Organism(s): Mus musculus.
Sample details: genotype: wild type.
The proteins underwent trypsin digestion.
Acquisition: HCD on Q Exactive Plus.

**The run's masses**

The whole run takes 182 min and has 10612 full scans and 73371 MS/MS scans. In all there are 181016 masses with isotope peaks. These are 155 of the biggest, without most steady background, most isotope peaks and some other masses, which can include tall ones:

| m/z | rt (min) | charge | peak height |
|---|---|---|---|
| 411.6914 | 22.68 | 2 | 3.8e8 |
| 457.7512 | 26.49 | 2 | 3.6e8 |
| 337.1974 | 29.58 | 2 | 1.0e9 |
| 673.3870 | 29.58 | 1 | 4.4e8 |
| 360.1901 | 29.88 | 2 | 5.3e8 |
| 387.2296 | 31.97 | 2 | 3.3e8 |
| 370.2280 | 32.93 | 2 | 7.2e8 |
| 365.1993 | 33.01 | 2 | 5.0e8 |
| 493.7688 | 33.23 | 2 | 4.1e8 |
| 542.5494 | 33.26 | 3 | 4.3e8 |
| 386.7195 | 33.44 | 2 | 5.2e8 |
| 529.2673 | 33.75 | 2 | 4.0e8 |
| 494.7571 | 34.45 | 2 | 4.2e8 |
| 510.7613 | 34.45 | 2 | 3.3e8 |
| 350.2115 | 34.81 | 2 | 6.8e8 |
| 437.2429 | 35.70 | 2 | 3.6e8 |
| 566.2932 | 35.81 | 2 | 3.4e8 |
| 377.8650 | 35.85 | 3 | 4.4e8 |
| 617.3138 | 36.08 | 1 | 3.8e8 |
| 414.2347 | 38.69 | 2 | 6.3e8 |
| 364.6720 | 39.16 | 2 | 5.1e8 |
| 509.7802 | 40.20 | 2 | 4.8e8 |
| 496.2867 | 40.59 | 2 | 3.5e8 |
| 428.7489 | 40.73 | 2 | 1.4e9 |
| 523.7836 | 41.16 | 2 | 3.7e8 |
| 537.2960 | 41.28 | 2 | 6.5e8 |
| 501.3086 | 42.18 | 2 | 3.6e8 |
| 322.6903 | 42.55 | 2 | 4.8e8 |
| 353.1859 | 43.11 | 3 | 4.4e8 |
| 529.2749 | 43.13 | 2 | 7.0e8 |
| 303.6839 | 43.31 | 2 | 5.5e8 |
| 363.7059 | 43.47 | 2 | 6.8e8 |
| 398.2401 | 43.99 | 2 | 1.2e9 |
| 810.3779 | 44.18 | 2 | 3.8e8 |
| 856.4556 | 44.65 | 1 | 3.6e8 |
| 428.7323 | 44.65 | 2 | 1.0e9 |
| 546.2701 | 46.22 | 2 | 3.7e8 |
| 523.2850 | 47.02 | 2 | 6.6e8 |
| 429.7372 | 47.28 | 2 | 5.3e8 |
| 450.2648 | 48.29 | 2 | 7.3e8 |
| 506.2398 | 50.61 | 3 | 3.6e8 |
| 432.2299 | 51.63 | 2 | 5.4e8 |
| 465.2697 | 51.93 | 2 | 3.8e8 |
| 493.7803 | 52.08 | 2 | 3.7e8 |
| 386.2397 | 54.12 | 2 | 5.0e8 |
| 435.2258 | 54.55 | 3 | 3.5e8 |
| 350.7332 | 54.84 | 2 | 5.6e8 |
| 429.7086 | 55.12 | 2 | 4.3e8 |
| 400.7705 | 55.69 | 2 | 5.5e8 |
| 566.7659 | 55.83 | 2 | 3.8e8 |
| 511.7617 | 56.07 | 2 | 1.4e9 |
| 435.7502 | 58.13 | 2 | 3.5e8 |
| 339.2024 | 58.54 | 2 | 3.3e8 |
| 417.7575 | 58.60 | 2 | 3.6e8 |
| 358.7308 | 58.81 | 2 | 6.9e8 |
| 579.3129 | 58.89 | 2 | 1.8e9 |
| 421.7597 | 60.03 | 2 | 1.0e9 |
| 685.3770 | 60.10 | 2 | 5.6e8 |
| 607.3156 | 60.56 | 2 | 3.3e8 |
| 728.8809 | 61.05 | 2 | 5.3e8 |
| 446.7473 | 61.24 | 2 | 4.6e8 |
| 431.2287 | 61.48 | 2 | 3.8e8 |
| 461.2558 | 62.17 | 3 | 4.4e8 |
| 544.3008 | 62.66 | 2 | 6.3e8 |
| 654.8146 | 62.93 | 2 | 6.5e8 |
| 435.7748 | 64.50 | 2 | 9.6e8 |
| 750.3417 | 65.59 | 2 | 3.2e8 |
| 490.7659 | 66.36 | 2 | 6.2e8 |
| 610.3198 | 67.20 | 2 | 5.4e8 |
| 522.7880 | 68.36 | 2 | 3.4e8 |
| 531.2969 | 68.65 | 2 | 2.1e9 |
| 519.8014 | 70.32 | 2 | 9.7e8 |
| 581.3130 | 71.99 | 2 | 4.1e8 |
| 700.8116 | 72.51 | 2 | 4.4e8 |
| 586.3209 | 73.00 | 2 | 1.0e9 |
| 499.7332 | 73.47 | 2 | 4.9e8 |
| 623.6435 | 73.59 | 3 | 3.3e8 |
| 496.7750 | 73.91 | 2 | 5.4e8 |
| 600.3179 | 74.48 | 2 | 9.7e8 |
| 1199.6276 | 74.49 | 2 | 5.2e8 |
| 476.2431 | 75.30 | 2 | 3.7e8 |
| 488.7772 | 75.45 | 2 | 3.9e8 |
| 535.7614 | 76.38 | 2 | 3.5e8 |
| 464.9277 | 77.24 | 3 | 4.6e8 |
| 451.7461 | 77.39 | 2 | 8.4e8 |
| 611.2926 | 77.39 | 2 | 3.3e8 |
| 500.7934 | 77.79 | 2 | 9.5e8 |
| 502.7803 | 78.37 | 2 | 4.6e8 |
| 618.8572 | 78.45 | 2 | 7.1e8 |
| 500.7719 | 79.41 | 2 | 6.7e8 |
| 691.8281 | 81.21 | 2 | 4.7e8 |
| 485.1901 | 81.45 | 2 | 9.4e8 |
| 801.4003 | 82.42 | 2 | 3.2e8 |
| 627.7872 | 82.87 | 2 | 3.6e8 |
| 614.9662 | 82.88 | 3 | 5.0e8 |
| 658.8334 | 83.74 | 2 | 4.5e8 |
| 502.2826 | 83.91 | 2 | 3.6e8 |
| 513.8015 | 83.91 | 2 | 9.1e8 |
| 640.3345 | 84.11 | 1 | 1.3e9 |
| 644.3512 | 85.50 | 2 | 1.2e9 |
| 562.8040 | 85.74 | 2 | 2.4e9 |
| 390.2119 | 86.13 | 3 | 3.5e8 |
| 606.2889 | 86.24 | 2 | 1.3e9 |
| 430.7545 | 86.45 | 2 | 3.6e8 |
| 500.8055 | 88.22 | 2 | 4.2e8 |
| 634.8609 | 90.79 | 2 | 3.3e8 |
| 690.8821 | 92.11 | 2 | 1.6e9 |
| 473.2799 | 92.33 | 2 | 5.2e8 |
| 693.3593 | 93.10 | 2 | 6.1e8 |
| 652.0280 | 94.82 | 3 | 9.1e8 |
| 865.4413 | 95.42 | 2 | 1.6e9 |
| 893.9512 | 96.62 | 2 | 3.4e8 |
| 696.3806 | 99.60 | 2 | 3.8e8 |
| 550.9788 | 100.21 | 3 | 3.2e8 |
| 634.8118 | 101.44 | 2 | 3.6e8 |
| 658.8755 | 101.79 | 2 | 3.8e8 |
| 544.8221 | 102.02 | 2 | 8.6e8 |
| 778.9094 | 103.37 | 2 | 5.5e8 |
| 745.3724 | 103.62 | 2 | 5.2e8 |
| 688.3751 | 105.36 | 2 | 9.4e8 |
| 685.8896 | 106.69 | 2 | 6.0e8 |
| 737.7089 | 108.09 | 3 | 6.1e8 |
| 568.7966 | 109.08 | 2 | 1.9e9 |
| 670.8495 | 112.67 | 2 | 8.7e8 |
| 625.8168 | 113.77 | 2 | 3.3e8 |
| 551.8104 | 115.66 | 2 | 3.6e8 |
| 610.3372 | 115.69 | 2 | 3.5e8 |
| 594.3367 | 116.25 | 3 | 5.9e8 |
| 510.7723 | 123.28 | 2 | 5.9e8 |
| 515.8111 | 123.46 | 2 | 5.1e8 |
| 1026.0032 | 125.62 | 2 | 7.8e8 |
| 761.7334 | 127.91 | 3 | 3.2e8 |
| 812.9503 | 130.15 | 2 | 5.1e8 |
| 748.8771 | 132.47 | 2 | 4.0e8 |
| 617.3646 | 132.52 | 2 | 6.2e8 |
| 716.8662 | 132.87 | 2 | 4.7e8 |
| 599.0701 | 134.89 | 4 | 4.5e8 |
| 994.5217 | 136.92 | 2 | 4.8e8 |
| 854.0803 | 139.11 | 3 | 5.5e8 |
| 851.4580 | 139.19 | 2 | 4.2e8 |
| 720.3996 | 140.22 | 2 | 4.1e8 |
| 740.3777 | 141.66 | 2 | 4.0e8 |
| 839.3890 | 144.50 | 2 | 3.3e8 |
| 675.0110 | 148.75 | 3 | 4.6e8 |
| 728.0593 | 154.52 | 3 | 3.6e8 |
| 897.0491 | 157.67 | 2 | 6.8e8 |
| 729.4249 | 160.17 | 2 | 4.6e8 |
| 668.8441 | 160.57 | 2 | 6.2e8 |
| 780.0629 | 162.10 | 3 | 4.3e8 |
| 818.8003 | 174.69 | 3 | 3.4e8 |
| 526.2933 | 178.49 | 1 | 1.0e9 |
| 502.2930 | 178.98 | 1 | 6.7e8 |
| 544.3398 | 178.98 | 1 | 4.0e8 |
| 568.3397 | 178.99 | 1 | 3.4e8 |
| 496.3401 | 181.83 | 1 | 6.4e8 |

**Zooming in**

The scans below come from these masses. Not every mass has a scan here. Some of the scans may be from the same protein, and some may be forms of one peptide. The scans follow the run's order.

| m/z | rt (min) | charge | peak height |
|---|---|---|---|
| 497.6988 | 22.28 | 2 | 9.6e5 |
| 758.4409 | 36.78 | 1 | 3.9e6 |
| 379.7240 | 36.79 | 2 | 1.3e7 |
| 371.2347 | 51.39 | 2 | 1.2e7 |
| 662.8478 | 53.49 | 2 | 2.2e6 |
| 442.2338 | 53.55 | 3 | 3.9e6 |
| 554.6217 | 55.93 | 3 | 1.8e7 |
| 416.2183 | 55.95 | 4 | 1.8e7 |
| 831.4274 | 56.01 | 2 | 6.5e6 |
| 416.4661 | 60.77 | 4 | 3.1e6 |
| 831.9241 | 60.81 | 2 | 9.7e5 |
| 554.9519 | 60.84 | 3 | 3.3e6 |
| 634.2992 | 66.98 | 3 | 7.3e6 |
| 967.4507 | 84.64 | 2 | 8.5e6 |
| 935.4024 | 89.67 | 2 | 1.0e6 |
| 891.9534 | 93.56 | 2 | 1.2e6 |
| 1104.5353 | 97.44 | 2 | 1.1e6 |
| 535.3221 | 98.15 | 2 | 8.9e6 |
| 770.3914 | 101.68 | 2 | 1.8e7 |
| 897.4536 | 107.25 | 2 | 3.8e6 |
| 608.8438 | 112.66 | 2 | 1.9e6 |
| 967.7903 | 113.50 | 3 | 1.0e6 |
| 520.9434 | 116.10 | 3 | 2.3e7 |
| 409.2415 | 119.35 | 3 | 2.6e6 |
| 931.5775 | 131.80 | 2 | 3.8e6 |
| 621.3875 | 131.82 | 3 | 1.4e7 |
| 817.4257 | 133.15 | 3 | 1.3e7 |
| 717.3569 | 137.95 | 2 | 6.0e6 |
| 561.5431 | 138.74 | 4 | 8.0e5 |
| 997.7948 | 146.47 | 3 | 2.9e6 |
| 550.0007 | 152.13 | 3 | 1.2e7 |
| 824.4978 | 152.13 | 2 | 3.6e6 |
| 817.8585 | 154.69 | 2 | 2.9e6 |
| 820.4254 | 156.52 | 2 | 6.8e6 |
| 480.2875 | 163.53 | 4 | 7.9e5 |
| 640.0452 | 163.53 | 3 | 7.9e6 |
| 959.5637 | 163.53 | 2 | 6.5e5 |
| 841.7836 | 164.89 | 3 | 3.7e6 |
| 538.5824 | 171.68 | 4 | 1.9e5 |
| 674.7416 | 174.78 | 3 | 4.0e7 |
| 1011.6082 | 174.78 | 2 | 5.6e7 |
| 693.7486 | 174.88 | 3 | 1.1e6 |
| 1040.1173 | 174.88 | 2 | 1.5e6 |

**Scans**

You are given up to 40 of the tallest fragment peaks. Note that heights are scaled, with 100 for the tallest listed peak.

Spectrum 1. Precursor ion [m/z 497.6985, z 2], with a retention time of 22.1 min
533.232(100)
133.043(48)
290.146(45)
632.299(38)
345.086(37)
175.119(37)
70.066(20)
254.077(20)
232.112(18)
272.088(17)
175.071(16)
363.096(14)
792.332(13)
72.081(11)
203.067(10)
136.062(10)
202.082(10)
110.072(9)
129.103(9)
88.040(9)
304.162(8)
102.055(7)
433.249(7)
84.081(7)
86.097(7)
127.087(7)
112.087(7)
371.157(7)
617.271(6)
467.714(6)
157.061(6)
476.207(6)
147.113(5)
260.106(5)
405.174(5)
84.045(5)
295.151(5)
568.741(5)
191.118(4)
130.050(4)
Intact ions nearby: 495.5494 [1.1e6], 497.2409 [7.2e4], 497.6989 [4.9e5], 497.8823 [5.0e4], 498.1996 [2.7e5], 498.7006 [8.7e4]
Peak labels: {"175.12": "y1", "290.15": "y2", "405.17": "y3", "476.21": "y4", "533.23": "y5", "632.30": "y6", "792.33": "y7", "203.07": "b2", "363.10": "b3", "345.09": "b3-18", "88.04": "a1", "175.07": "a2", "232.11": "int(C[Carbamidomethyl]V-28)", "260.11": "int(C[Carbamidomethyl]V)", "72.08": "imm. V", "112.09": "imm. R-17", "133.04": "imm. C(cam)"}
Candidate: DSC[Carbamidomethyl]VGADDR
ID confidence: very strong

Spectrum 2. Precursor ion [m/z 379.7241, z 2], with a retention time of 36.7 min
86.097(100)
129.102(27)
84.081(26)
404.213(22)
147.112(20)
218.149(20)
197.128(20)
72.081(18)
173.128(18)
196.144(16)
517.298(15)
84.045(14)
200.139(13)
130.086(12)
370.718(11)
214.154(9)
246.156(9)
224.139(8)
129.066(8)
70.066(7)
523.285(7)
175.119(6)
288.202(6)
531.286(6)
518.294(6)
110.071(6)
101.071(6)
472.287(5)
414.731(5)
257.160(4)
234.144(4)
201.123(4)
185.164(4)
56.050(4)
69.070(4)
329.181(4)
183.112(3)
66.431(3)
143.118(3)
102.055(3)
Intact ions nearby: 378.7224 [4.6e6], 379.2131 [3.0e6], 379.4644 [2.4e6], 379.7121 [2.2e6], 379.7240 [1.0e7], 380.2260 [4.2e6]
Peak labels: {"147.11": "y1", "218.15": "y2", "404.21": "y4", "517.30": "y5", "129.10": "y1-18", "130.09": "y1-17", "200.14": "y2-18", "201.12": "y2-17", "329.18": "y3-18", "224.14": "b2-18", "523.29": "b5-18", "101.07": "a1", "214.15": "a2", "370.72": "precursor-18^2", "84.05": "imm. Q-17", "84.08": "imm. K-17", "86.10": "imm. L/I"}
Candidate: QILGQ[Deamidated]AK
ID confidence: very strong

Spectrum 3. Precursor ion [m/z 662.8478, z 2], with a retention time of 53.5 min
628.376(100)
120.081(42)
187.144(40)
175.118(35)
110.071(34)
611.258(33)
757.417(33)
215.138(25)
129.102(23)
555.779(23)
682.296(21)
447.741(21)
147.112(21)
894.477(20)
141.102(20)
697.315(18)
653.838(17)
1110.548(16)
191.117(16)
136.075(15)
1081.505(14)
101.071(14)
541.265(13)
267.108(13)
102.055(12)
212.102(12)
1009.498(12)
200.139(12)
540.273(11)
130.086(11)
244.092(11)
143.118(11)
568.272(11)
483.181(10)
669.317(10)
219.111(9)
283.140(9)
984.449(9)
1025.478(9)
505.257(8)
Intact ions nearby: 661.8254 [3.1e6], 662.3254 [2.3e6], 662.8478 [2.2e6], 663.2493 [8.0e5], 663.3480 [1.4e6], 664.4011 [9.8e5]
Peak labels: {"175.12": "y1", "628.38": "y6", "757.42": "y7", "894.48": "y8", "447.74": "y8^2", "1009.50": "y9", "505.26": "y9^2", "1110.55": "y10", "555.78": "y10^2", "215.14": "b2", "568.27": "b5", "697.32": "b6", "187.14": "a2", "540.27": "a5", "669.32": "a6", "653.84": "precursor-18^2", "267.11": "int(HE)", "483.18": "int(TDHE)", "102.06": "imm. E", "110.07": "imm. H"}
Candidate: TLTDHEPSGIVR
ID confidence: very strong

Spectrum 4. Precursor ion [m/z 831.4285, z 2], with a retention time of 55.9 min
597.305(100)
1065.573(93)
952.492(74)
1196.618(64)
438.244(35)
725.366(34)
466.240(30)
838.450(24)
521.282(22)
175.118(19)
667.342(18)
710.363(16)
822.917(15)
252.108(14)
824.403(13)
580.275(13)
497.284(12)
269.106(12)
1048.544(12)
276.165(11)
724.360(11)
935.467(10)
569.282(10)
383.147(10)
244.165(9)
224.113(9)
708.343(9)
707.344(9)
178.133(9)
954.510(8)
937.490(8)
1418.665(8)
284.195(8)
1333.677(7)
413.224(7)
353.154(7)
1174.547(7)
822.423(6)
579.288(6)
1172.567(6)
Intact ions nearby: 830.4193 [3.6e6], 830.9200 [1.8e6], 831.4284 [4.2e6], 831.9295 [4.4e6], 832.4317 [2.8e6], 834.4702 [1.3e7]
Peak labels: {"175.12": "y1", "276.17": "y2", "413.22": "y3", "597.31": "y5", "725.37": "y6", "838.45": "y7", "952.49": "y8", "1065.57": "y9", "1196.62": "y10", "1333.68": "y11", "667.34": "y11^2", "724.36": "y12^2", "466.24": "b4", "710.36": "b6", "824.40": "b7", "937.49": "b8", "708.34": "y6-17", "935.47": "y8-17", "438.24": "a4", "822.42": "precursor-18^2", "822.92": "precursor-17^2", "224.11": "int(NH-28)", "252.11": "int(NH)", "269.11": "int(HM)", "353.15": "int(TNH)", "383.15": "int(NHM)"}
Candidate: LTNHMINLQPSHTR
ID confidence: very strong

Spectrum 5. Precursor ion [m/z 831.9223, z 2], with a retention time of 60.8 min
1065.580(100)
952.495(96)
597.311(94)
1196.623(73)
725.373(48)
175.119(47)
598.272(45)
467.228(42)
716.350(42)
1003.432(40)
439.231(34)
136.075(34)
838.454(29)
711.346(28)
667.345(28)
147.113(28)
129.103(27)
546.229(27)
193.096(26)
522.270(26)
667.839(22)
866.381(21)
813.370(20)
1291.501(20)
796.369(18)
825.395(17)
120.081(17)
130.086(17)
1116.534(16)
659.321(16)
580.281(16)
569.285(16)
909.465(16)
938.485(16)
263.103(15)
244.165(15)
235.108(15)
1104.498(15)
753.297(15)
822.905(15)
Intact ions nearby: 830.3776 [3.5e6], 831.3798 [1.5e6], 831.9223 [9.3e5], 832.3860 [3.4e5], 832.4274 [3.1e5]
Compared with scan 4, this peptide measures about 0.99 Da heavier. Shared peaks include that scan's y1, y5, y6, y7, y8, y9, y10 and y11^2. Shifted by that mass: that scan's b4 to 467.23, b6 to 711.35, b7 to 825.40, b8 to 938.49.
Peak labels: {"175.12": "y1", "597.31": "y5", "725.37": "y6", "838.45": "y7", "952.50": "y8", "1065.58": "y9", "1196.62": "y10", "667.35": "y11^2", "467.23": "b4", "598.27": "b5", "711.35": "b6", "825.40": "b7", "938.49": "b8", "580.28": "y5-17", "716.35": "y12-17^2", "439.23": "a4"}
Candidate: LTN[Deamidated]HMINLQPSHTR
ID confidence: strong

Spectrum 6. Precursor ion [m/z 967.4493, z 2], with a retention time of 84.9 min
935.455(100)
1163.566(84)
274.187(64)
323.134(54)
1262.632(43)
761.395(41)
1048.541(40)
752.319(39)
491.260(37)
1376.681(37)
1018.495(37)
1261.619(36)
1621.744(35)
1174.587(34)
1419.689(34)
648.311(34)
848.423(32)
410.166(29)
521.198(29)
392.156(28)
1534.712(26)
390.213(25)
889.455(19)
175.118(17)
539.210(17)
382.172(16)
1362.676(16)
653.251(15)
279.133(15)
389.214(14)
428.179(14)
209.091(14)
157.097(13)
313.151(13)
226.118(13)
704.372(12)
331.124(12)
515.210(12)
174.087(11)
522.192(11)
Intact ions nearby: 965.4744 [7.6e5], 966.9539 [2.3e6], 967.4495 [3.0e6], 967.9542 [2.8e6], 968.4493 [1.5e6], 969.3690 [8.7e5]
Peak labels: nothing assigned
Candidate: unidentified

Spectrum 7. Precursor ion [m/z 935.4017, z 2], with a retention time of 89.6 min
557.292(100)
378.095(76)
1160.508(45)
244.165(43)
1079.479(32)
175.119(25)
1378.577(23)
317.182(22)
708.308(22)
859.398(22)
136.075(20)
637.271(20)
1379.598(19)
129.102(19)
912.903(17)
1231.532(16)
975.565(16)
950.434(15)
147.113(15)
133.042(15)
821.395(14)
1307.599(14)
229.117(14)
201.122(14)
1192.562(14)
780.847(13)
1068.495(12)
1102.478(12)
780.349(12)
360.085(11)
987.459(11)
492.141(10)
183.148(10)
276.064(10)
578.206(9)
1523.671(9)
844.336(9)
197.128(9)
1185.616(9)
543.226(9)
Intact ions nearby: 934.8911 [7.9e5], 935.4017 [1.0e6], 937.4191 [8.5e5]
Peak labels: {"175.12": "y1", "637.27": "y5", "708.31": "y6", "821.40": "y7", "950.43": "y8", "1079.48": "y9", "1192.56": "y10", "1307.60": "y11", "1523.67": "y13", "492.14": "int(C[Carbamidomethyl]DTD)", "133.04": "imm. C(cam)"}
Candidate: SVC[Carbamidomethyl]DTDIEELASNC[Carbamidomethyl]TR
ID confidence: very strong
Probably co-isolated: DDM[Oxidation]IFEDC[Carbamidomethyl]GNVPSEPK (2+), giving y1 147.11, y2 244.17, b3 378.10, y5 557.29, y9 987.46, y10 1102.48, y11 1231.53

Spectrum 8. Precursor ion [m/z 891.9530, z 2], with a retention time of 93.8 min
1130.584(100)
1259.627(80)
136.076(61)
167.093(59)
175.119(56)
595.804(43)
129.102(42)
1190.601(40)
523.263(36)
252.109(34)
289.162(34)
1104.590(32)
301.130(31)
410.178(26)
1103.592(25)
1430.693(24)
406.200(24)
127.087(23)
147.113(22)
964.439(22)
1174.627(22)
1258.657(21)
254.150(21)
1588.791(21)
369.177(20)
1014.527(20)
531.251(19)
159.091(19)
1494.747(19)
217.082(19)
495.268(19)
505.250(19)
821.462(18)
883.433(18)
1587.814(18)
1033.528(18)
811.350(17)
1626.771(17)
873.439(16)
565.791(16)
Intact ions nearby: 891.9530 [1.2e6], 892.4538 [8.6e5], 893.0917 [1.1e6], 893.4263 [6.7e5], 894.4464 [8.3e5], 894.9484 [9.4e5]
Peak labels: {"175.12": "y1", "821.46": "y6", "1033.53": "y8", "1130.58": "y9", "565.79": "y9^2", "1258.66": "y10", "1430.69": "y12", "254.15": "b2", "129.10": "a1", "883.43": "precursor-17^2", "369.18": "int(PVGD)", "406.20": "int(IEY)", "136.08": "imm. Y"}
Candidate: [Carbamidomethyl]-VPVGDQPPDIEYQIR
ID confidence: moderate

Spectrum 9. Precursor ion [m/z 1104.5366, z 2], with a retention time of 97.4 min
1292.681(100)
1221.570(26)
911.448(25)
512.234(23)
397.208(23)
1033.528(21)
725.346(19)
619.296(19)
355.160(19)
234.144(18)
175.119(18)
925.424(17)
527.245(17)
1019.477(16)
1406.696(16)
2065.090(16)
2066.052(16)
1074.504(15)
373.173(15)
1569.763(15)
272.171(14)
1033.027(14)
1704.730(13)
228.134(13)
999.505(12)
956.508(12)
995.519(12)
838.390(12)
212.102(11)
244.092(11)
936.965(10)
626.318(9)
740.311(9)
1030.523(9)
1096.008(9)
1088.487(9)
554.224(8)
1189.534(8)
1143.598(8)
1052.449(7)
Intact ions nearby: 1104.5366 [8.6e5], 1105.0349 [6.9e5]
Peak labels: {"234.14": "y2", "397.21": "y3", "512.23": "y4", "725.35": "y6", "911.45": "y8", "1074.50": "y9", "1221.57": "y10", "1406.70": "y11", "1569.76": "y12", "1019.48": "y16^2", "1096.01": "precursor-17^2"}
Candidate: LGPNEQYK[Carbamidomethyl]FYSVNVDYSK
ID confidence: moderate
Alternative assignments: [Carbamidomethyl]-LGPNEQYKFYSVNVDYSK (very weak)

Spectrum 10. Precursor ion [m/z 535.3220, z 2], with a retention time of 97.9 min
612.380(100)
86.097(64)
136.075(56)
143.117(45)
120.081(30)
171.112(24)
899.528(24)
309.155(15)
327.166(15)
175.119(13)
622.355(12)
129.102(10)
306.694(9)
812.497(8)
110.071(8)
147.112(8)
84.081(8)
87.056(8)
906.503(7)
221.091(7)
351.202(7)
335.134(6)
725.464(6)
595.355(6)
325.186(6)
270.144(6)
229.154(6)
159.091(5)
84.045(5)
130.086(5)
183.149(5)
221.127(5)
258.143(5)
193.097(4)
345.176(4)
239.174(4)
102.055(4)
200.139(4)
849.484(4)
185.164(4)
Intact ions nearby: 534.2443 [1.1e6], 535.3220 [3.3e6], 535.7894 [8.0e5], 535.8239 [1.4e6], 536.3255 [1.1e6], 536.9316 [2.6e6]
Peak labels: {"175.12": "y1", "612.38": "y5", "306.69": "y5^2", "725.46": "y6", "812.50": "y7", "899.53": "y8", "171.11": "b2", "258.14": "b3", "345.18": "b4", "595.36": "y5-17", "327.17": "b4-18", "143.12": "a2", "325.19": "int(PIN)", "86.10": "imm. L/I", "87.06": "imm. N"}
Candidate: GISSIPINLR
ID confidence: very strong
Probably co-isolated: YGNLSALGFK (2+), giving y1 147.11, b2 221.09, b3 335.13, y3 351.20, y6 622.36, y8 849.48, y9 906.50

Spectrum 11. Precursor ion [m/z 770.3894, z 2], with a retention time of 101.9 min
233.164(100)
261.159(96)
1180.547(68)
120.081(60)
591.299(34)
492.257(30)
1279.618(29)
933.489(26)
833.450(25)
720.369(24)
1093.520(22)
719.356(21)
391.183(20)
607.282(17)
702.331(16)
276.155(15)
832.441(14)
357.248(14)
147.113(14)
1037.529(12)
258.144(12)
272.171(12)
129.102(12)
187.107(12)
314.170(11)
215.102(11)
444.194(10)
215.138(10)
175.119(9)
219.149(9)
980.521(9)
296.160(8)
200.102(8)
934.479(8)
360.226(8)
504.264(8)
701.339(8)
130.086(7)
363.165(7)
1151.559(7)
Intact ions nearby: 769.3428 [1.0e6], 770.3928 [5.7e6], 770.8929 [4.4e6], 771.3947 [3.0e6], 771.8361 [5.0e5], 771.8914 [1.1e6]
Peak labels: {"147.11": "y1", "276.16": "y2", "391.18": "y3", "504.26": "y4", "591.30": "y5", "719.36": "y6", "832.44": "y7", "933.49": "y8", "1093.52": "y9", "1180.55": "y10", "1279.62": "y11", "261.16": "b2", "360.23": "b3", "607.28": "b5", "129.10": "y1-18", "130.09": "y1-17", "258.14": "y2-18", "701.34": "y6-18", "702.33": "y6-17", "233.16": "a2", "187.11": "int(VS)", "215.14": "int(TI)", "120.08": "imm. F"}
Candidate: LFVSC[Carbamidomethyl]TIQSIDEK
ID confidence: very strong

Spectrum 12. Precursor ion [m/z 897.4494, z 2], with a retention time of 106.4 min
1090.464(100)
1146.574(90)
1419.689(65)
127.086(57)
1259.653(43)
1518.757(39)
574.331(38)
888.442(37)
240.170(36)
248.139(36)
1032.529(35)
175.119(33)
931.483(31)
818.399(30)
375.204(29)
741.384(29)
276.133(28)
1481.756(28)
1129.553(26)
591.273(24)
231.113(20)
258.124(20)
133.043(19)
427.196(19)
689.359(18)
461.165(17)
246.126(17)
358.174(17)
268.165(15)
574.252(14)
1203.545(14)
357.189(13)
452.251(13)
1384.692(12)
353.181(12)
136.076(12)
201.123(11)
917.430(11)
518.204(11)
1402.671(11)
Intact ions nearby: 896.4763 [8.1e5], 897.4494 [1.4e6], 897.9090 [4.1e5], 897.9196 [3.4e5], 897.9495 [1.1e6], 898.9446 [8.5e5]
Peak labels: {"175.12": "y1", "574.33": "y5", "689.36": "y6", "818.40": "y7", "931.48": "y8", "1032.53": "y9", "1146.57": "y10", "1259.65": "y11", "1419.69": "y12", "1518.76": "y13", "276.13": "b2", "375.20": "b3", "1129.55": "y10-17", "1402.67": "y12-17", "258.12": "b2-18", "357.19": "b3-18", "358.17": "b3-17", "518.20": "b4-17", "1203.55": "b10-17", "248.14": "a2", "888.44": "precursor-18^2", "133.04": "imm. C(cam)"}
Candidate: QFVC[Carbamidomethyl]INTLEDTQAVR
ID confidence: very strong

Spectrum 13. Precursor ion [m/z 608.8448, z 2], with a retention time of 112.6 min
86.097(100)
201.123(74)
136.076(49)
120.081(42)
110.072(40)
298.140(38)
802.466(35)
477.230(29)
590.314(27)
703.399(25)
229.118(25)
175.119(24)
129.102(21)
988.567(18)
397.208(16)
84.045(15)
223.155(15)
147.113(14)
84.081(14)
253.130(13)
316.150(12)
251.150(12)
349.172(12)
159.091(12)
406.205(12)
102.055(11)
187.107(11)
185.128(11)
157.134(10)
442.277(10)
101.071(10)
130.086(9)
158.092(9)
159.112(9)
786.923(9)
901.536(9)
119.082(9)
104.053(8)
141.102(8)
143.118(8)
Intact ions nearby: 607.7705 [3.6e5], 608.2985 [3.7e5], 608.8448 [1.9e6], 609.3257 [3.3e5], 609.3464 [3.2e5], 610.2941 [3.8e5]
Peak labels: {"147.11": "y1", "349.17": "y3", "477.23": "y5", "590.31": "y6", "703.40": "y7", "802.47": "y8", "901.54": "y9", "988.57": "y10", "229.12": "b2", "316.15": "b3", "129.10": "y1-18", "130.09": "y1-17", "298.14": "b3-18", "397.21": "b4-18", "201.12": "a2", "159.11": "int(SV-28)", "187.11": "int(SV)", "84.08": "imm. K-17", "86.10": "imm. L/I"}
Candidate: N[Deamidated]LSVVILGASDK
ID confidence: very strong

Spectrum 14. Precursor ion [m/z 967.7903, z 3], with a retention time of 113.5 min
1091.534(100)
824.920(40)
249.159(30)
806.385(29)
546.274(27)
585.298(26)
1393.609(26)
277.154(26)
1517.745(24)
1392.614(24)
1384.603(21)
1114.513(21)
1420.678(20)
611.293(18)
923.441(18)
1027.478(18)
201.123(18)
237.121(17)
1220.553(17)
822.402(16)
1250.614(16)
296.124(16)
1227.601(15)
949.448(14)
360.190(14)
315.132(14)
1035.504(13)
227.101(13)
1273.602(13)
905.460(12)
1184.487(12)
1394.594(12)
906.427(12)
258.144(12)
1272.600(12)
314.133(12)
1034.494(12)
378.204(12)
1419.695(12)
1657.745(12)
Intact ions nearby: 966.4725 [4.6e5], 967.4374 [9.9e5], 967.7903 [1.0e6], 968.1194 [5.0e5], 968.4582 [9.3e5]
Peak labels: {"822.40": "y7", "923.44": "y8", "1091.53": "y10", "546.27": "y10^2", "1420.68": "y13", "1517.75": "y14", "201.12": "b2", "1384.60": "b13", "906.43": "y8-17", "296.12": "int(PES-18)", "314.13": "int(PES)", "611.29": "int(PYAHAA)"}
Candidate: SIDSNQEPYAHAAPESIPATFEDAVNK
ID confidence: weak

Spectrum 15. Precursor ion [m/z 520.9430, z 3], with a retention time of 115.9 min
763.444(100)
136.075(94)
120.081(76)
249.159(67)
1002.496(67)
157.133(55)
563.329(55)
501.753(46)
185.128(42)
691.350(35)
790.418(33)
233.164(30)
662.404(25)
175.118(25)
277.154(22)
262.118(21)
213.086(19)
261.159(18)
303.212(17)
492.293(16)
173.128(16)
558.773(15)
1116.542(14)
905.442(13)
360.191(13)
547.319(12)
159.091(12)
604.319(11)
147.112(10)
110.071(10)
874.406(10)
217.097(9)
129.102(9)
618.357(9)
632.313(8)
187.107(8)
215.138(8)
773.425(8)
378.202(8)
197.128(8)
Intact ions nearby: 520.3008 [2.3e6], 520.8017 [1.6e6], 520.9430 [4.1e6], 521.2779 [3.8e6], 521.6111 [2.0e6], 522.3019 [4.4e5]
Peak labels: {"147.11": "y1", "303.21": "y2", "604.32": "y4", "691.35": "y5", "790.42": "y6", "905.44": "y7", "1002.50": "y8", "501.75": "y8^2", "1116.54": "y9", "558.77": "y9^2", "632.31": "y10^2", "185.13": "b2", "129.10": "y1-18", "157.13": "a2", "187.11": "int(VS)", "213.09": "int(PD)", "233.16": "int(LF-28)", "261.16": "int(LF)", "262.12": "int(FN)", "120.08": "imm. F", "159.09": "imm. W"}
Candidate: LALFNPDVSWDRK
ID confidence: very strong
Probably co-isolated: YLTVAAVFR (2+), giving y1 175.12, b2 277.15, b3 378.20, y4 492.29, y5 563.33, y7 763.44

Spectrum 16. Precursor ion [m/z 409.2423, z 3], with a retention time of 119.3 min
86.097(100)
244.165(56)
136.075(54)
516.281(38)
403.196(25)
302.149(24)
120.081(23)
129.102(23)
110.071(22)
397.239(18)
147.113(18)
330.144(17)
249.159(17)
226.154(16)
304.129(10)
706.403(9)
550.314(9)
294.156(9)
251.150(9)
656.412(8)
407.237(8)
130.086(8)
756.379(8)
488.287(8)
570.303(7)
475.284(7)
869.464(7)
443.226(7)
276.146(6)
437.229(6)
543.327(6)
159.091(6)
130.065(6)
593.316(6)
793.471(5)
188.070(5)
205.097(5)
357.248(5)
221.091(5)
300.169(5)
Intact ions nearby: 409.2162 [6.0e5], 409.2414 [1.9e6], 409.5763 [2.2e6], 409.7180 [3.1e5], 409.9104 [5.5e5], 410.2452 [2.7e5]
Peak labels: {"147.11": "y1", "244.17": "y2", "357.25": "y3", "543.33": "y4", "656.41": "y5", "793.47": "y6", "397.24": "y6^2", "475.28": "y8^2", "570.30": "b5", "869.46": "b7", "129.10": "y1-18", "130.09": "y1-17", "226.15": "y2-18", "249.16": "a2", "221.09": "int(YG)", "251.15": "int(HL)", "294.16": "int(GVH)", "300.17": "int(LW)", "407.24": "int(GVHL)", "437.23": "int(HLW)", "550.31": "int(HLWL)", "86.10": "imm. L/I", "110.07": "imm. H", "136.08": "imm. Y", "159.09": "imm. W"}
Candidate: LYGVHLWLPK
ID confidence: very strong

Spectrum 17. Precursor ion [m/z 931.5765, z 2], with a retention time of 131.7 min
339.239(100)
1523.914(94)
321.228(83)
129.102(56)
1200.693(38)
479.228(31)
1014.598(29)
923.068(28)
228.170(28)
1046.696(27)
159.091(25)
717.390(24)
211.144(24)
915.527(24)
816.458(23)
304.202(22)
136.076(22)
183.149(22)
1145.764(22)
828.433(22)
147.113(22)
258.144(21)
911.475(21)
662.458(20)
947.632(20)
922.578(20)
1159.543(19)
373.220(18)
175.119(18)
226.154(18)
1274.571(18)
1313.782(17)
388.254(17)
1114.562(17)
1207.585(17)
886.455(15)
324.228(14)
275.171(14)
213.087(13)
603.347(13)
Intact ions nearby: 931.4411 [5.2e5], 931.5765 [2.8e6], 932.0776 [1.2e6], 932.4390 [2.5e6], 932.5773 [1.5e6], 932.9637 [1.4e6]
Peak labels: {"147.11": "y1", "275.17": "y2", "388.25": "y3", "603.35": "y5", "717.39": "y6", "816.46": "y7", "915.53": "y8", "1014.60": "y9", "1200.69": "y11", "1313.78": "y12", "1523.91": "y14", "226.15": "b2", "339.24": "b3", "662.46": "b6", "947.63": "b9", "1046.70": "b10", "1145.76": "b11", "129.10": "y1-18", "258.14": "y2-17", "321.23": "b3-18", "922.58": "precursor-18^2", "923.07": "precursor-17^2", "183.15": "int(PI-28)", "211.14": "int(PI)", "324.23": "int(IPL)"}
Candidate: KPIPLLSVVVVNSQLQK
ID confidence: very strong

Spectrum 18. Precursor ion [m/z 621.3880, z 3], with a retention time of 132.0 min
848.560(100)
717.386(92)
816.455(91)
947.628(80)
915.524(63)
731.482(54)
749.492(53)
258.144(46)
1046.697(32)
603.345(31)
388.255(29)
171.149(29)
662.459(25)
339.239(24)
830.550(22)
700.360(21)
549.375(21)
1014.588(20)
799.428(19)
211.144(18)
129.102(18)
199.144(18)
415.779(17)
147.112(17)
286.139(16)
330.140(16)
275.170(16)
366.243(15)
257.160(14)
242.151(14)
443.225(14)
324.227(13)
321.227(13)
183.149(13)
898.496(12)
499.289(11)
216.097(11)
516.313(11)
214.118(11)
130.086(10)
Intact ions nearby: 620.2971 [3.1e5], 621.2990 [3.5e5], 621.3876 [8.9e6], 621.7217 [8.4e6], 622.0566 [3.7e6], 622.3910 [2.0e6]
Same neutral mass as scan 17, in a different charge state and at about the same time. The peaks in common include scan 17's y1, y2, y3, y5, y6, y7, y8 and y9.
Peak labels: {"147.11": "y1", "275.17": "y2", "388.26": "y3", "516.31": "y4", "603.35": "y5", "717.39": "y6", "816.46": "y7", "915.52": "y8", "1014.59": "y9", "339.24": "b3", "549.38": "b5", "662.46": "b6", "749.49": "b7", "848.56": "b8", "947.63": "b9", "1046.70": "b10", "129.10": "y1-18", "130.09": "y1-17", "257.16": "y2-18", "258.14": "y2-17", "499.29": "y4-17", "700.36": "y6-17", "799.43": "y7-17", "898.50": "y8-17", "321.23": "b3-18", "731.48": "b7-18", "366.24": "b7-18^2", "830.55": "b8-18", "415.78": "b8-18^2", "171.15": "int(VV-28)", "183.15": "int(PI-28)", "199.14": "int(VV)", "211.14": "int(PI)", "214.12": "int(VN)", "216.10": "int(SQ)", "242.15": "int(QL)", "324.23": "int(IPL)", "330.14": "int(NSQ)", "443.23": "int(NSQL)"}
Candidate: KPIPLLSVVVVNSQLQK
ID confidence: very strong

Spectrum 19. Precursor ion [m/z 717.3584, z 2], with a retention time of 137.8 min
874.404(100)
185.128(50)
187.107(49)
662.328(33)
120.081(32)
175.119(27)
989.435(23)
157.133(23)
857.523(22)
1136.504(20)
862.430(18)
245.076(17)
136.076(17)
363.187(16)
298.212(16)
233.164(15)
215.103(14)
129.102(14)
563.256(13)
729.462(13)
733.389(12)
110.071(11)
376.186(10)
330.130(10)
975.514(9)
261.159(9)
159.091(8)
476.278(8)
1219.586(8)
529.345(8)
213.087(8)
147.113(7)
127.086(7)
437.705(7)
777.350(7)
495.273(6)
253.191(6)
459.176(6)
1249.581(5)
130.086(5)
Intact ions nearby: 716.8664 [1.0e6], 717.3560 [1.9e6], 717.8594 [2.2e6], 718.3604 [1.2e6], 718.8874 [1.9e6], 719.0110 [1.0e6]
Peak labels: {"175.12": "y1", "563.26": "y4", "662.33": "y5", "777.35": "y6", "874.40": "y7", "437.71": "y7^2", "989.44": "y8", "1136.50": "y9", "1249.58": "y10", "185.13": "b2", "298.21": "b3", "157.13": "a2", "187.11": "int(VS)", "213.09": "int(N[Deamidated]P)", "215.10": "int(DV)", "233.16": "int(LF-28)", "261.16": "int(LF)", "376.19": "int(LFN[Deamidated])", "120.08": "imm. F", "159.09": "imm. W"}
Candidate: LALFN[Deamidated]PDVSWDR
ID confidence: very strong

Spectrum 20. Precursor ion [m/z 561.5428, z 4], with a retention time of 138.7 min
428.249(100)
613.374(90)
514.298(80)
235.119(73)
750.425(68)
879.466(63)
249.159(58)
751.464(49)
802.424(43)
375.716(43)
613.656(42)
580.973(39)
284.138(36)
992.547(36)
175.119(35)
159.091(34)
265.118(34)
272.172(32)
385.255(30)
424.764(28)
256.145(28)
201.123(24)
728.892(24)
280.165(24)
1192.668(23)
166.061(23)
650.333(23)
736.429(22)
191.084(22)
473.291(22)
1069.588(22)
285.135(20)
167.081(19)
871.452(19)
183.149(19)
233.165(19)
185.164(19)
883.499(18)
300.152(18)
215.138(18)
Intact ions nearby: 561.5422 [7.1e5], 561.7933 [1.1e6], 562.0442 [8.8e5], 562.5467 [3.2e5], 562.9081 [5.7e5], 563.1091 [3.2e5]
Peak labels: {"175.12": "y1", "272.17": "y2", "385.26": "y3", "514.30": "y4", "750.43": "y6", "375.72": "y6^2", "879.47": "y7", "992.55": "y8", "1192.67": "y10", "728.89": "y12^2", "802.42": "y13^2", "580.97": "y14^3", "249.16": "a2", "201.12": "int(SL)", "235.12": "int(PH)", "265.12": "int(TY)", "285.14": "int(HF)"}
Candidate: IYEPHFTYSLLEHVELPR
ID confidence: very strong

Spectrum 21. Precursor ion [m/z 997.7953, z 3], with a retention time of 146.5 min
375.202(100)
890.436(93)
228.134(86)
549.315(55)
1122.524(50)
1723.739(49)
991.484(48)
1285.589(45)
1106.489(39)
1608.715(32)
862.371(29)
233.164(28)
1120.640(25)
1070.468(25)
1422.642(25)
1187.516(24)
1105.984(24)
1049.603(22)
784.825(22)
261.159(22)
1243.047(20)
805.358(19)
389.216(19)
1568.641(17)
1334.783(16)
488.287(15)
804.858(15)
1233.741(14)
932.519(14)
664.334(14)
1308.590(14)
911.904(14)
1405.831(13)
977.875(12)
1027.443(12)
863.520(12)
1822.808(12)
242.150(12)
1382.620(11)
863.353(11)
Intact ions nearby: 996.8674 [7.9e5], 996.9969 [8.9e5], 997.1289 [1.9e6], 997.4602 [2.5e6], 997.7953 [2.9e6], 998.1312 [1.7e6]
Peak labels: nothing assigned
Candidate: not identified

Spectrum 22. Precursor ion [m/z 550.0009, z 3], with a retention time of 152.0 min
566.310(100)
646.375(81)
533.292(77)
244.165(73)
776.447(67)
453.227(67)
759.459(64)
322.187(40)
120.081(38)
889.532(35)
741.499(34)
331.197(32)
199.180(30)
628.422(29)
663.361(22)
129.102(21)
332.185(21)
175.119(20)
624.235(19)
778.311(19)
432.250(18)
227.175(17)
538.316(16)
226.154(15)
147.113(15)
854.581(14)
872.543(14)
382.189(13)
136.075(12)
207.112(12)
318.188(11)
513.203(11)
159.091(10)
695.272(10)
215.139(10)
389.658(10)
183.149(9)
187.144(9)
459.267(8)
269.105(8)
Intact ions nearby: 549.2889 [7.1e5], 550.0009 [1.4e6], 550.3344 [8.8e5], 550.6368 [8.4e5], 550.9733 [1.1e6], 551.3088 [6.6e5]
Peak labels: {"147.11": "y1", "244.17": "y2", "331.20": "y3", "533.29": "y5", "646.38": "y6", "759.46": "y7", "872.54": "y8", "322.19": "b3", "453.23": "b4", "566.31": "b5", "663.36": "b6", "332.19": "b6^2", "776.45": "b7", "889.53": "b8", "129.10": "y1-18", "226.15": "y2-18", "538.32": "a5", "187.14": "int(LT-28)", "199.18": "int(LI-28)", "215.14": "int(LT)", "227.18": "int(LI)", "269.11": "int(HM)", "382.19": "int(LHM)"}
Candidate: ALHMIPLILLTTSPK
ID confidence: very strong

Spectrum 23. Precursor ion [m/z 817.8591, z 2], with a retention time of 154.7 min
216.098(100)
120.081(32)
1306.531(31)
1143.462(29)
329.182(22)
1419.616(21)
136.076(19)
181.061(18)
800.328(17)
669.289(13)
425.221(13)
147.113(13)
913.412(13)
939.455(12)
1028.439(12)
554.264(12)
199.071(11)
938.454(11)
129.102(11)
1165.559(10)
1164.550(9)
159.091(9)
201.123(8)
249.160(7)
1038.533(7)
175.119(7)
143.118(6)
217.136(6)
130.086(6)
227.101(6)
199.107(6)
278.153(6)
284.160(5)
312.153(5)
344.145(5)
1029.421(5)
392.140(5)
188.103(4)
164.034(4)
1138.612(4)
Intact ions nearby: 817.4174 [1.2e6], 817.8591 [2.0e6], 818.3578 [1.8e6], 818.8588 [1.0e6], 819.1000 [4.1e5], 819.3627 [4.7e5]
Peak labels: {"147.11": "y1", "278.15": "y2", "425.22": "y3", "554.26": "y4", "669.29": "y5", "800.33": "y6", "913.41": "y7", "1028.44": "y8", "1143.46": "y9", "1306.53": "y10", "1419.62": "y11", "216.10": "b2", "329.18": "b3", "129.10": "y1-18", "130.09": "y1-17", "199.07": "b2-17", "312.15": "b3-17", "188.10": "a2", "344.15": "int(DDL)", "120.08": "imm. F", "136.08": "imm. Y"}
Candidate: SQLYDDLMDEFMK
ID confidence: very strong

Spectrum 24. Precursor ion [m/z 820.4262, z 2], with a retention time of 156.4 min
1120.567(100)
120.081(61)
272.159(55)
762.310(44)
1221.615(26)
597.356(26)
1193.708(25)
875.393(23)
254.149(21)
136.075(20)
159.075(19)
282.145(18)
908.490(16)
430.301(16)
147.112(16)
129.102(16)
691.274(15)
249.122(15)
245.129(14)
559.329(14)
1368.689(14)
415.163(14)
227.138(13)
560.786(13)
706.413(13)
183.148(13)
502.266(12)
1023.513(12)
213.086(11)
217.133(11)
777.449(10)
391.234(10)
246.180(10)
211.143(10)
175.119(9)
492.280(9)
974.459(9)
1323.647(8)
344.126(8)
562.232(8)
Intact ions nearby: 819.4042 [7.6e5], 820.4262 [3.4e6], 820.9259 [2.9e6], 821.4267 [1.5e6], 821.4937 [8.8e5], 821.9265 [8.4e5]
Peak labels: {"147.11": "y1", "246.18": "y2", "430.30": "y4", "706.41": "y6", "777.45": "y7", "908.49": "y8", "1023.51": "y9", "1120.57": "y10", "560.79": "y10^2", "1221.62": "y11", "1368.69": "y12", "159.08": "b2", "272.16": "b3", "129.10": "y1-18", "254.15": "b3-18", "502.27": "b5-18", "213.09": "int(PD)", "249.12": "int(FT)", "344.13": "int(PDM)", "415.16": "int(PDMA)", "562.23": "int(PDMAF)", "691.27": "int(PDMAFE)", "120.08": "imm. F"}
Candidate: TGLFTPDMAFEAIVK
ID confidence: very strong

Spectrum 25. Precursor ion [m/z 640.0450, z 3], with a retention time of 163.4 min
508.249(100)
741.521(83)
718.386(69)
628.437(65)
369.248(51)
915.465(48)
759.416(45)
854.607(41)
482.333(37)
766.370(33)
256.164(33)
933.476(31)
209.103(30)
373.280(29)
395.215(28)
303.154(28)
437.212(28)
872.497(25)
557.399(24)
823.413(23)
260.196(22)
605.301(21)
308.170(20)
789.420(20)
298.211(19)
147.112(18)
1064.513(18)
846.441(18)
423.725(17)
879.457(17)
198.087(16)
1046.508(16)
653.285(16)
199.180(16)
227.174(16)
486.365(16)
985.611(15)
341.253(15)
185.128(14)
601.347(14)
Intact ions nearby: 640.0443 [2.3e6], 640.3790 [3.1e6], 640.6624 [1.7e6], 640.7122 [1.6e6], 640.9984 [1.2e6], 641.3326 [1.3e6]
Peak labels: {"147.11": "y1", "260.20": "y2", "373.28": "y3", "486.37": "y4", "557.40": "y5", "628.44": "y6", "741.52": "y7", "854.61": "y8", "209.10": "b2", "308.17": "b3", "437.21": "b4", "508.25": "b5", "605.30": "b6", "303.15": "b6^2", "718.39": "b7", "789.42": "b8", "395.22": "b8^2", "846.44": "b9", "423.73": "b9^2", "933.48": "b10", "1064.51": "b11", "915.47": "b10-18", "1046.51": "b11-18", "185.13": "int(IA)", "199.18": "int(IL-28)", "227.17": "int(IL)", "256.16": "int(LAA)", "298.21": "int(ILA)", "369.25": "int(ILAA)"}
Candidate: AHVEAPIAGSMILAAILLK
ID confidence: very strong

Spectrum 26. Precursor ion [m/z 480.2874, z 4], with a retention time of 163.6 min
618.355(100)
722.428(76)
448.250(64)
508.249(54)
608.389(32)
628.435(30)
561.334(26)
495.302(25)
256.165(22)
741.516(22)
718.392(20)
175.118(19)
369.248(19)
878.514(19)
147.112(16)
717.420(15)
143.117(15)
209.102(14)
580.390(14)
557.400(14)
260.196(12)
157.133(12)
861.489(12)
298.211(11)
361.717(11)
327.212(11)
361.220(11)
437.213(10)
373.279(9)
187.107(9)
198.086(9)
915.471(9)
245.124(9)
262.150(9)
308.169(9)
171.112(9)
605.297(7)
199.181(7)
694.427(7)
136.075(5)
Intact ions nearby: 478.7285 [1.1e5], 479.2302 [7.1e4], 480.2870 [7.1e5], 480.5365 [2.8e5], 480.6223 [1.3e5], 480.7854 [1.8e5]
Same neutral mass as scan 25, at another charge and at about the same time. The peaks in common include that scan's b5, b6, y1, y2, y3, y5, y6 and y7.
Peak labels: {"147.11": "y1", "260.20": "y2", "373.28": "y3", "557.40": "y5", "628.44": "y6", "741.52": "y7", "209.10": "b2", "308.17": "b3", "437.21": "b4", "508.25": "b5", "605.30": "b6", "915.47": "b10-18", "256.17": "int(LAA)", "298.21": "int(ILA)", "369.25": "int(ILAA)"}
Candidate: AHVEAPIAGSMILAAILLK
ID confidence: very strong

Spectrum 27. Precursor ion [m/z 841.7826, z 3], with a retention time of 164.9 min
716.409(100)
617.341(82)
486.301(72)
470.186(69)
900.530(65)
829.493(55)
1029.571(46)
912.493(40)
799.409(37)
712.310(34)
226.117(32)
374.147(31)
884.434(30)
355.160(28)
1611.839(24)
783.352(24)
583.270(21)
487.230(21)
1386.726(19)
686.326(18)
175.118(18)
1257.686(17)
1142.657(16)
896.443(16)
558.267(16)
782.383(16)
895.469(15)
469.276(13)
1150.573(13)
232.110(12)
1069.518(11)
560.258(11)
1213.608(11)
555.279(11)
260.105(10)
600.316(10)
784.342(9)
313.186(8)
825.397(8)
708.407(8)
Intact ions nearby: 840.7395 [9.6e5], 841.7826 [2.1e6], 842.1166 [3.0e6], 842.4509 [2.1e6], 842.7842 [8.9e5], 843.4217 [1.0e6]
Peak labels: {"175.12": "y1", "486.30": "y4", "617.34": "y5", "716.41": "y6", "829.49": "y7", "900.53": "y8", "1029.57": "y9", "1142.66": "y10", "1257.69": "y11", "1386.73": "y12", "1611.84": "y14", "260.11": "b2", "374.15": "b3", "487.23": "b4", "558.27": "b5", "686.33": "b6", "799.41": "b7", "912.49": "b8", "469.28": "y4-17", "600.32": "y5-17", "782.38": "b7-17", "895.47": "b8-17", "232.11": "a2", "226.12": "int(PQ)", "313.19": "int(IAQ)", "355.16": "int(PQE)", "470.19": "int(PQED)", "583.27": "int(PQEDL)", "712.31": "int(PQEDLE)"}
Candidate: C[Carbamidomethyl]VNIAQLLPQEDLEALVMPTLR
ID confidence: very strong

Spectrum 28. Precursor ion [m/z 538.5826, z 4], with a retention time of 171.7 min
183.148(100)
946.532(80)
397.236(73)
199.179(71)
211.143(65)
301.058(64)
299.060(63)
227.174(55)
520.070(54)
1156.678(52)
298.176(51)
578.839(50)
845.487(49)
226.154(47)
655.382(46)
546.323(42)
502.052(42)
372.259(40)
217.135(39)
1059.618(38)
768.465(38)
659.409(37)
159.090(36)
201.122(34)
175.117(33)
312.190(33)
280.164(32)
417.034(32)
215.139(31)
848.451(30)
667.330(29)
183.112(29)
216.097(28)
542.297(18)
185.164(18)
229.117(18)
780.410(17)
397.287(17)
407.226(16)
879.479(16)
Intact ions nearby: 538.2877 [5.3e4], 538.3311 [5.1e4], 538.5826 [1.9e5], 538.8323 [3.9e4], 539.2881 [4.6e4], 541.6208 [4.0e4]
Peak labels: {"372.26": "y3", "546.32": "y5", "659.41": "y6", "845.49": "y7", "946.53": "y8", "1059.62": "y9", "1156.68": "y10", "578.84": "y10^2", "227.17": "b2", "768.47": "b7", "199.18": "a2", "280.16": "int(LPS-18)", "298.18": "int(LPS)", "312.19": "int(PLT)", "542.30": "int(PSLML)", "655.38": "int(PSLMLL)", "159.09": "imm. W"}
Candidate: IILPSLMLLPLTWLSSPKK at M+1
ID confidence: very strong

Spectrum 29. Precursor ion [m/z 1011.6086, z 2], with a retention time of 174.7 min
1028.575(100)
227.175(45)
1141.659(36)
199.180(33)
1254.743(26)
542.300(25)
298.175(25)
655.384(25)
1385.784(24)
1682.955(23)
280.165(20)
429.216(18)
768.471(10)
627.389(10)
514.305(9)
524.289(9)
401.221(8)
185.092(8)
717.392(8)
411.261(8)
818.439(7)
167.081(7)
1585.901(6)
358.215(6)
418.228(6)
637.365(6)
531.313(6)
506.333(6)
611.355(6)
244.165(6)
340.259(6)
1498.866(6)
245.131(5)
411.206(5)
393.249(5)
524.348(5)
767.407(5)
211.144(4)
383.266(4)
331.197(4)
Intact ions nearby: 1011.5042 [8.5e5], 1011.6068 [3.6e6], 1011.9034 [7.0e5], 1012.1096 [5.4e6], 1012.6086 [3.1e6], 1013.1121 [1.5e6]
Peak labels: {"244.17": "y2", "331.20": "y3", "418.23": "y4", "531.31": "y5", "717.39": "y6", "818.44": "y7", "1028.58": "y9", "1141.66": "y10", "1254.74": "y11", "1385.78": "y12", "1498.87": "y13", "1585.90": "y14", "1682.96": "y15", "227.18": "b2", "340.26": "b3", "524.35": "b5", "768.47": "b7", "506.33": "b5-18", "199.18": "a2", "167.08": "int(PS-18)", "185.09": "int(PS)", "211.14": "int(LP)", "245.13": "int(LM)", "280.17": "int(LPS-18)", "298.18": "int(LPS)", "358.22": "int(LML)", "401.22": "int(LTW)", "411.26": "int(ILPS)", "429.22": "int(PSLM)", "514.31": "int(LTWL)", "542.30": "int(PSLML)", "611.36": "int(PLTWL)", "655.38": "int(PSLMLL)"}
Candidate: IILPSLMLLPLTWLSSPK
ID confidence: very strong

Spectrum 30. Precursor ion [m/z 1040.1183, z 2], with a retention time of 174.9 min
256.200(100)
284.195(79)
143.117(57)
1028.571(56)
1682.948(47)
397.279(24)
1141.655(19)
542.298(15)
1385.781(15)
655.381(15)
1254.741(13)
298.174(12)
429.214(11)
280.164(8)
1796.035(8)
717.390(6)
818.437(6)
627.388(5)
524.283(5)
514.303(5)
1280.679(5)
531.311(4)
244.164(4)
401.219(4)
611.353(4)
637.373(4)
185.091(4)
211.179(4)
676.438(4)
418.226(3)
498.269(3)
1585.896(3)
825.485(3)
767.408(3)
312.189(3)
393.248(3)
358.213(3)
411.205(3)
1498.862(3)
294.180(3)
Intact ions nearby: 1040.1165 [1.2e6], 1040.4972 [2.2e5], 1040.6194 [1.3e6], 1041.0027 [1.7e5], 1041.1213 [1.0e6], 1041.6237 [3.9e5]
Against scan 29, this peptide measures about 57.02 Da heavier. Recurring here: scan 29's y7, y9, y10, y11, y12, y13, y14 and y15. Moved by the same mass: that scan's b2 to 284.20, b3 to 397.28, b7 to 825.49.
Peak labels: {"244.16": "y2", "418.23": "y4", "531.31": "y5", "717.39": "y6", "818.44": "y7", "1028.57": "y9", "1141.66": "y10", "1254.74": "y11", "1385.78": "y12", "1498.86": "y13", "1585.90": "y14", "1682.95": "y15", "1796.04": "y16", "284.20": "b2", "397.28": "b3", "825.49": "b7", "676.44": "b6-18", "143.12": "a1", "256.20": "a2", "185.09": "int(PS)", "280.16": "int(LPS-18)", "294.18": "int(PLT-18)", "298.17": "int(LPS)", "312.19": "int(PLT)", "358.21": "int(LML)", "401.22": "int(LTW)", "429.21": "int(PSLM)", "498.27": "int(PLTW)", "514.30": "int(LTWL)", "542.30": "int(PSLML)", "611.35": "int(PLTWL)", "655.38": "int(PSLMLL)"}
Candidate: [Carbamidomethyl]-IILPSLMLLPLTWLSSPK
ID confidence: moderate

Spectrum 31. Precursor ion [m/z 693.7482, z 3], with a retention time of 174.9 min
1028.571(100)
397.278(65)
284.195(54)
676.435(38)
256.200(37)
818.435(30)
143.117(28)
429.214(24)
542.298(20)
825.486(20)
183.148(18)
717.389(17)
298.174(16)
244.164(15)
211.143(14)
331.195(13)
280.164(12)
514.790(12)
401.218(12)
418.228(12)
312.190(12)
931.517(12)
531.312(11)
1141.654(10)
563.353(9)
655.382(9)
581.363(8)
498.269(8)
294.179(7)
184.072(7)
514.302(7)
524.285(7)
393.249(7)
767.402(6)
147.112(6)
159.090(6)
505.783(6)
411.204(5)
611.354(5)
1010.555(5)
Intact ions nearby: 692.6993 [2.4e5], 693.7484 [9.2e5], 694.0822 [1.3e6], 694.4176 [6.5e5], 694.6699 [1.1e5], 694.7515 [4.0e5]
Relative to scan 29, this peptide measures about 57.02 Da heavier. Shared peaks include scan 29's y2, y3, y4, y5, y6, y7, y9 and y10. Shifted by that mass: scan 29's b2 to 284.20, b3 to 397.28, b5 to 581.36, b7 to 825.49.
Peak labels: {"147.11": "y1", "244.16": "y2", "331.20": "y3", "418.23": "y4", "531.31": "y5", "717.39": "y6", "818.44": "y7", "931.52": "y8", "1028.57": "y9", "514.79": "y9^2", "1141.65": "y10", "284.20": "b2", "397.28": "b3", "581.36": "b5", "825.49": "b7", "1010.56": "y9-18", "505.78": "y9-18^2", "563.35": "b5-18", "676.44": "b6-18", "143.12": "a1", "256.20": "a2", "183.15": "int(LP-28)", "211.14": "int(LP)", "280.16": "int(LPS-18)", "294.18": "int(PLT-18)", "298.17": "int(LPS)", "312.19": "int(PLT)", "401.22": "int(LTW)", "429.21": "int(PSLM)", "498.27": "int(PLTW)", "514.30": "int(LTWL)", "542.30": "int(PSLML)", "611.35": "int(PLTWL)", "655.38": "int(PSLMLL)", "159.09": "imm. W"}
Candidate: [Carbamidomethyl]-IILPSLMLLPLTWLSSPK
ID confidence: moderate

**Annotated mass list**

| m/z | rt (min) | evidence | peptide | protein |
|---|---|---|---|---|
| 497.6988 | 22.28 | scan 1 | DSC[Carbamidomethyl]VGADDR | Spryd4 |
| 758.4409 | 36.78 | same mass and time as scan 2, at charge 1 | QILGQ[Deamidated]AK | Ndufa4 |
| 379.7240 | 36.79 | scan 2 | QILGQ[Deamidated]AK | Ndufa4 |
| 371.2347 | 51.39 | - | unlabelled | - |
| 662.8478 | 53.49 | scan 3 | TLTDHEPSGIVR | Plppr4 |
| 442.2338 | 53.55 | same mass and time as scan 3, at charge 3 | TLTDHEPSGIVR | Plppr4 |
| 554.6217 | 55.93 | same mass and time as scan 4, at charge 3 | LTNHMINLQPSHTR | Mtnd4 |
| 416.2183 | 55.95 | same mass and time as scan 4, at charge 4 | LTNHMINLQPSHTR | Mtnd4 |
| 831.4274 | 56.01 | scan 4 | LTNHMINLQPSHTR | Mtnd4 |
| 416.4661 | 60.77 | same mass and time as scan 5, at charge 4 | LTN[Deamidated]HMINLQPSHTR | Mtnd4 |
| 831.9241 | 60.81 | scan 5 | LTN[Deamidated]HMINLQPSHTR | Mtnd4 |
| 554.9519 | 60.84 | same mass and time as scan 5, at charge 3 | LTN[Deamidated]HMINLQPSHTR | Mtnd4 |
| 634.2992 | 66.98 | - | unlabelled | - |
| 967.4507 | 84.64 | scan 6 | unlabelled | - |
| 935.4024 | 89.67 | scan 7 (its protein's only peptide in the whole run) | SVC[Carbamidomethyl]DTDIEELASNC[Carbamidomethyl]TR | Fbxl4 (rests on one peptide) |
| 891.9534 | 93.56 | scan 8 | [Carbamidomethyl]-VPVGDQPPDIEYQIR (uncertain) | Dnm3, if the peptide is right |
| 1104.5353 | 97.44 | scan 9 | LGPNEQYK[Carbamidomethyl]FYSVNVDYSK (site uncertain) | Ndufa4 |
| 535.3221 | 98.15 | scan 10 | GISSIPINLR | Dnm3 |
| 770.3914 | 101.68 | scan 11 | LFVSC[Carbamidomethyl]TIQSIDEK | Them4 |
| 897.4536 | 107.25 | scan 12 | QFVC[Carbamidomethyl]INTLEDTQAVR | Wdr47 |
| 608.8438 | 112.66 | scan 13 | N[Deamidated]LSVVILGASDK | Cdh13 |
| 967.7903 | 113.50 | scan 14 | SIDSNQEPYAHAAPESIPATFEDAVNK (uncertain) | Me2, if the peptide is right |
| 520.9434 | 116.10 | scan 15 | LALFNPDVSWDRK | Ndufa4 |
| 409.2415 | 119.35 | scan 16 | LYGVHLWLPK | Mtnd4 |
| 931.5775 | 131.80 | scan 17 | KPIPLLSVVVVNSQLQK | Them4 |
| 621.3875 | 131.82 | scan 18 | KPIPLLSVVVVNSQLQK | Them4 |
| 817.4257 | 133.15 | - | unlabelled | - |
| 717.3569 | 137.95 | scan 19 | LALFN[Deamidated]PDVSWDR | Ndufa4 |
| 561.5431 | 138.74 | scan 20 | IYEPHFTYSLLEHVELPR | Dmtn |
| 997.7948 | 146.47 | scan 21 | unlabelled | - |
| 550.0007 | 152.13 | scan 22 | ALHMIPLILLTTSPK | Mtnd4 |
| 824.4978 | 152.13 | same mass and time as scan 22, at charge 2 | ALHMIPLILLTTSPK | Mtnd4 |
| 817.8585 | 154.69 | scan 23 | SQLYDDLMDEFMK | Me2 |
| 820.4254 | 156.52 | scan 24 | TGLFTPDMAFEAIVK | Dnm3 |
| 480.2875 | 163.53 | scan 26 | AHVEAPIAGSMILAAILLK | Mtnd4 |
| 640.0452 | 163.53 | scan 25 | AHVEAPIAGSMILAAILLK | Mtnd4 |
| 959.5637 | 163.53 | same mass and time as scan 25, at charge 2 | AHVEAPIAGSMILAAILLK | Mtnd4 |
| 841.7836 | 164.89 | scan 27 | C[Carbamidomethyl]VNIAQLLPQEDLEALVMPTLR | Ppp2r1a |
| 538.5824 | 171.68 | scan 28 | IILPSLMLLPLTWLSSPKK at M+1 | Mtnd4 |
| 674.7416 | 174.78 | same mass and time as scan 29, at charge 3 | IILPSLMLLPLTWLSSPK | Mtnd4 |
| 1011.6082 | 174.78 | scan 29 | IILPSLMLLPLTWLSSPK | Mtnd4 |
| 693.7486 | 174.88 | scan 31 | [Carbamidomethyl]-IILPSLMLLPLTWLSSPK (uncertain) | Mtnd4, if the peptide is right |
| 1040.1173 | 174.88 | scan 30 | [Carbamidomethyl]-IILPSLMLLPLTWLSSPK (uncertain) | Mtnd4, if the peptide is right |

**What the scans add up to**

- Scans 2, 9, 15 and 19: 4 peptides of Cytochrome c oxidase subunit NDUFA4 (Ndufa4, Q62425). These scans cover residues 4-10, 36-48 and 57-74 of its 82 residues.
- Scans 4, 5, 16, 22, 25, 26, 28 and 29: 6 peptides of NADH-ubiquinone oxidoreductase chain 4 (Mtnd4, P03911). These scans cover residues 4-22, 209-237, 419-432 and 438-452 of its 459 residues. Scans 30 and 31 may belong here too.
- Scans 10 and 24: 2 peptides of Dynamin-3 (Dnm3, Q8BZ98). These scans cover residues 114-123 and 400-414 of its 863 residues. Scan 8 may belong here too.
- Scans 11, 17 and 18: 2 peptides of Acyl-coenzyme A thioesterase THEM4 (Them4, Q3UUI3). These scans cover residues 176-192 and 198-210 of its 230 residues.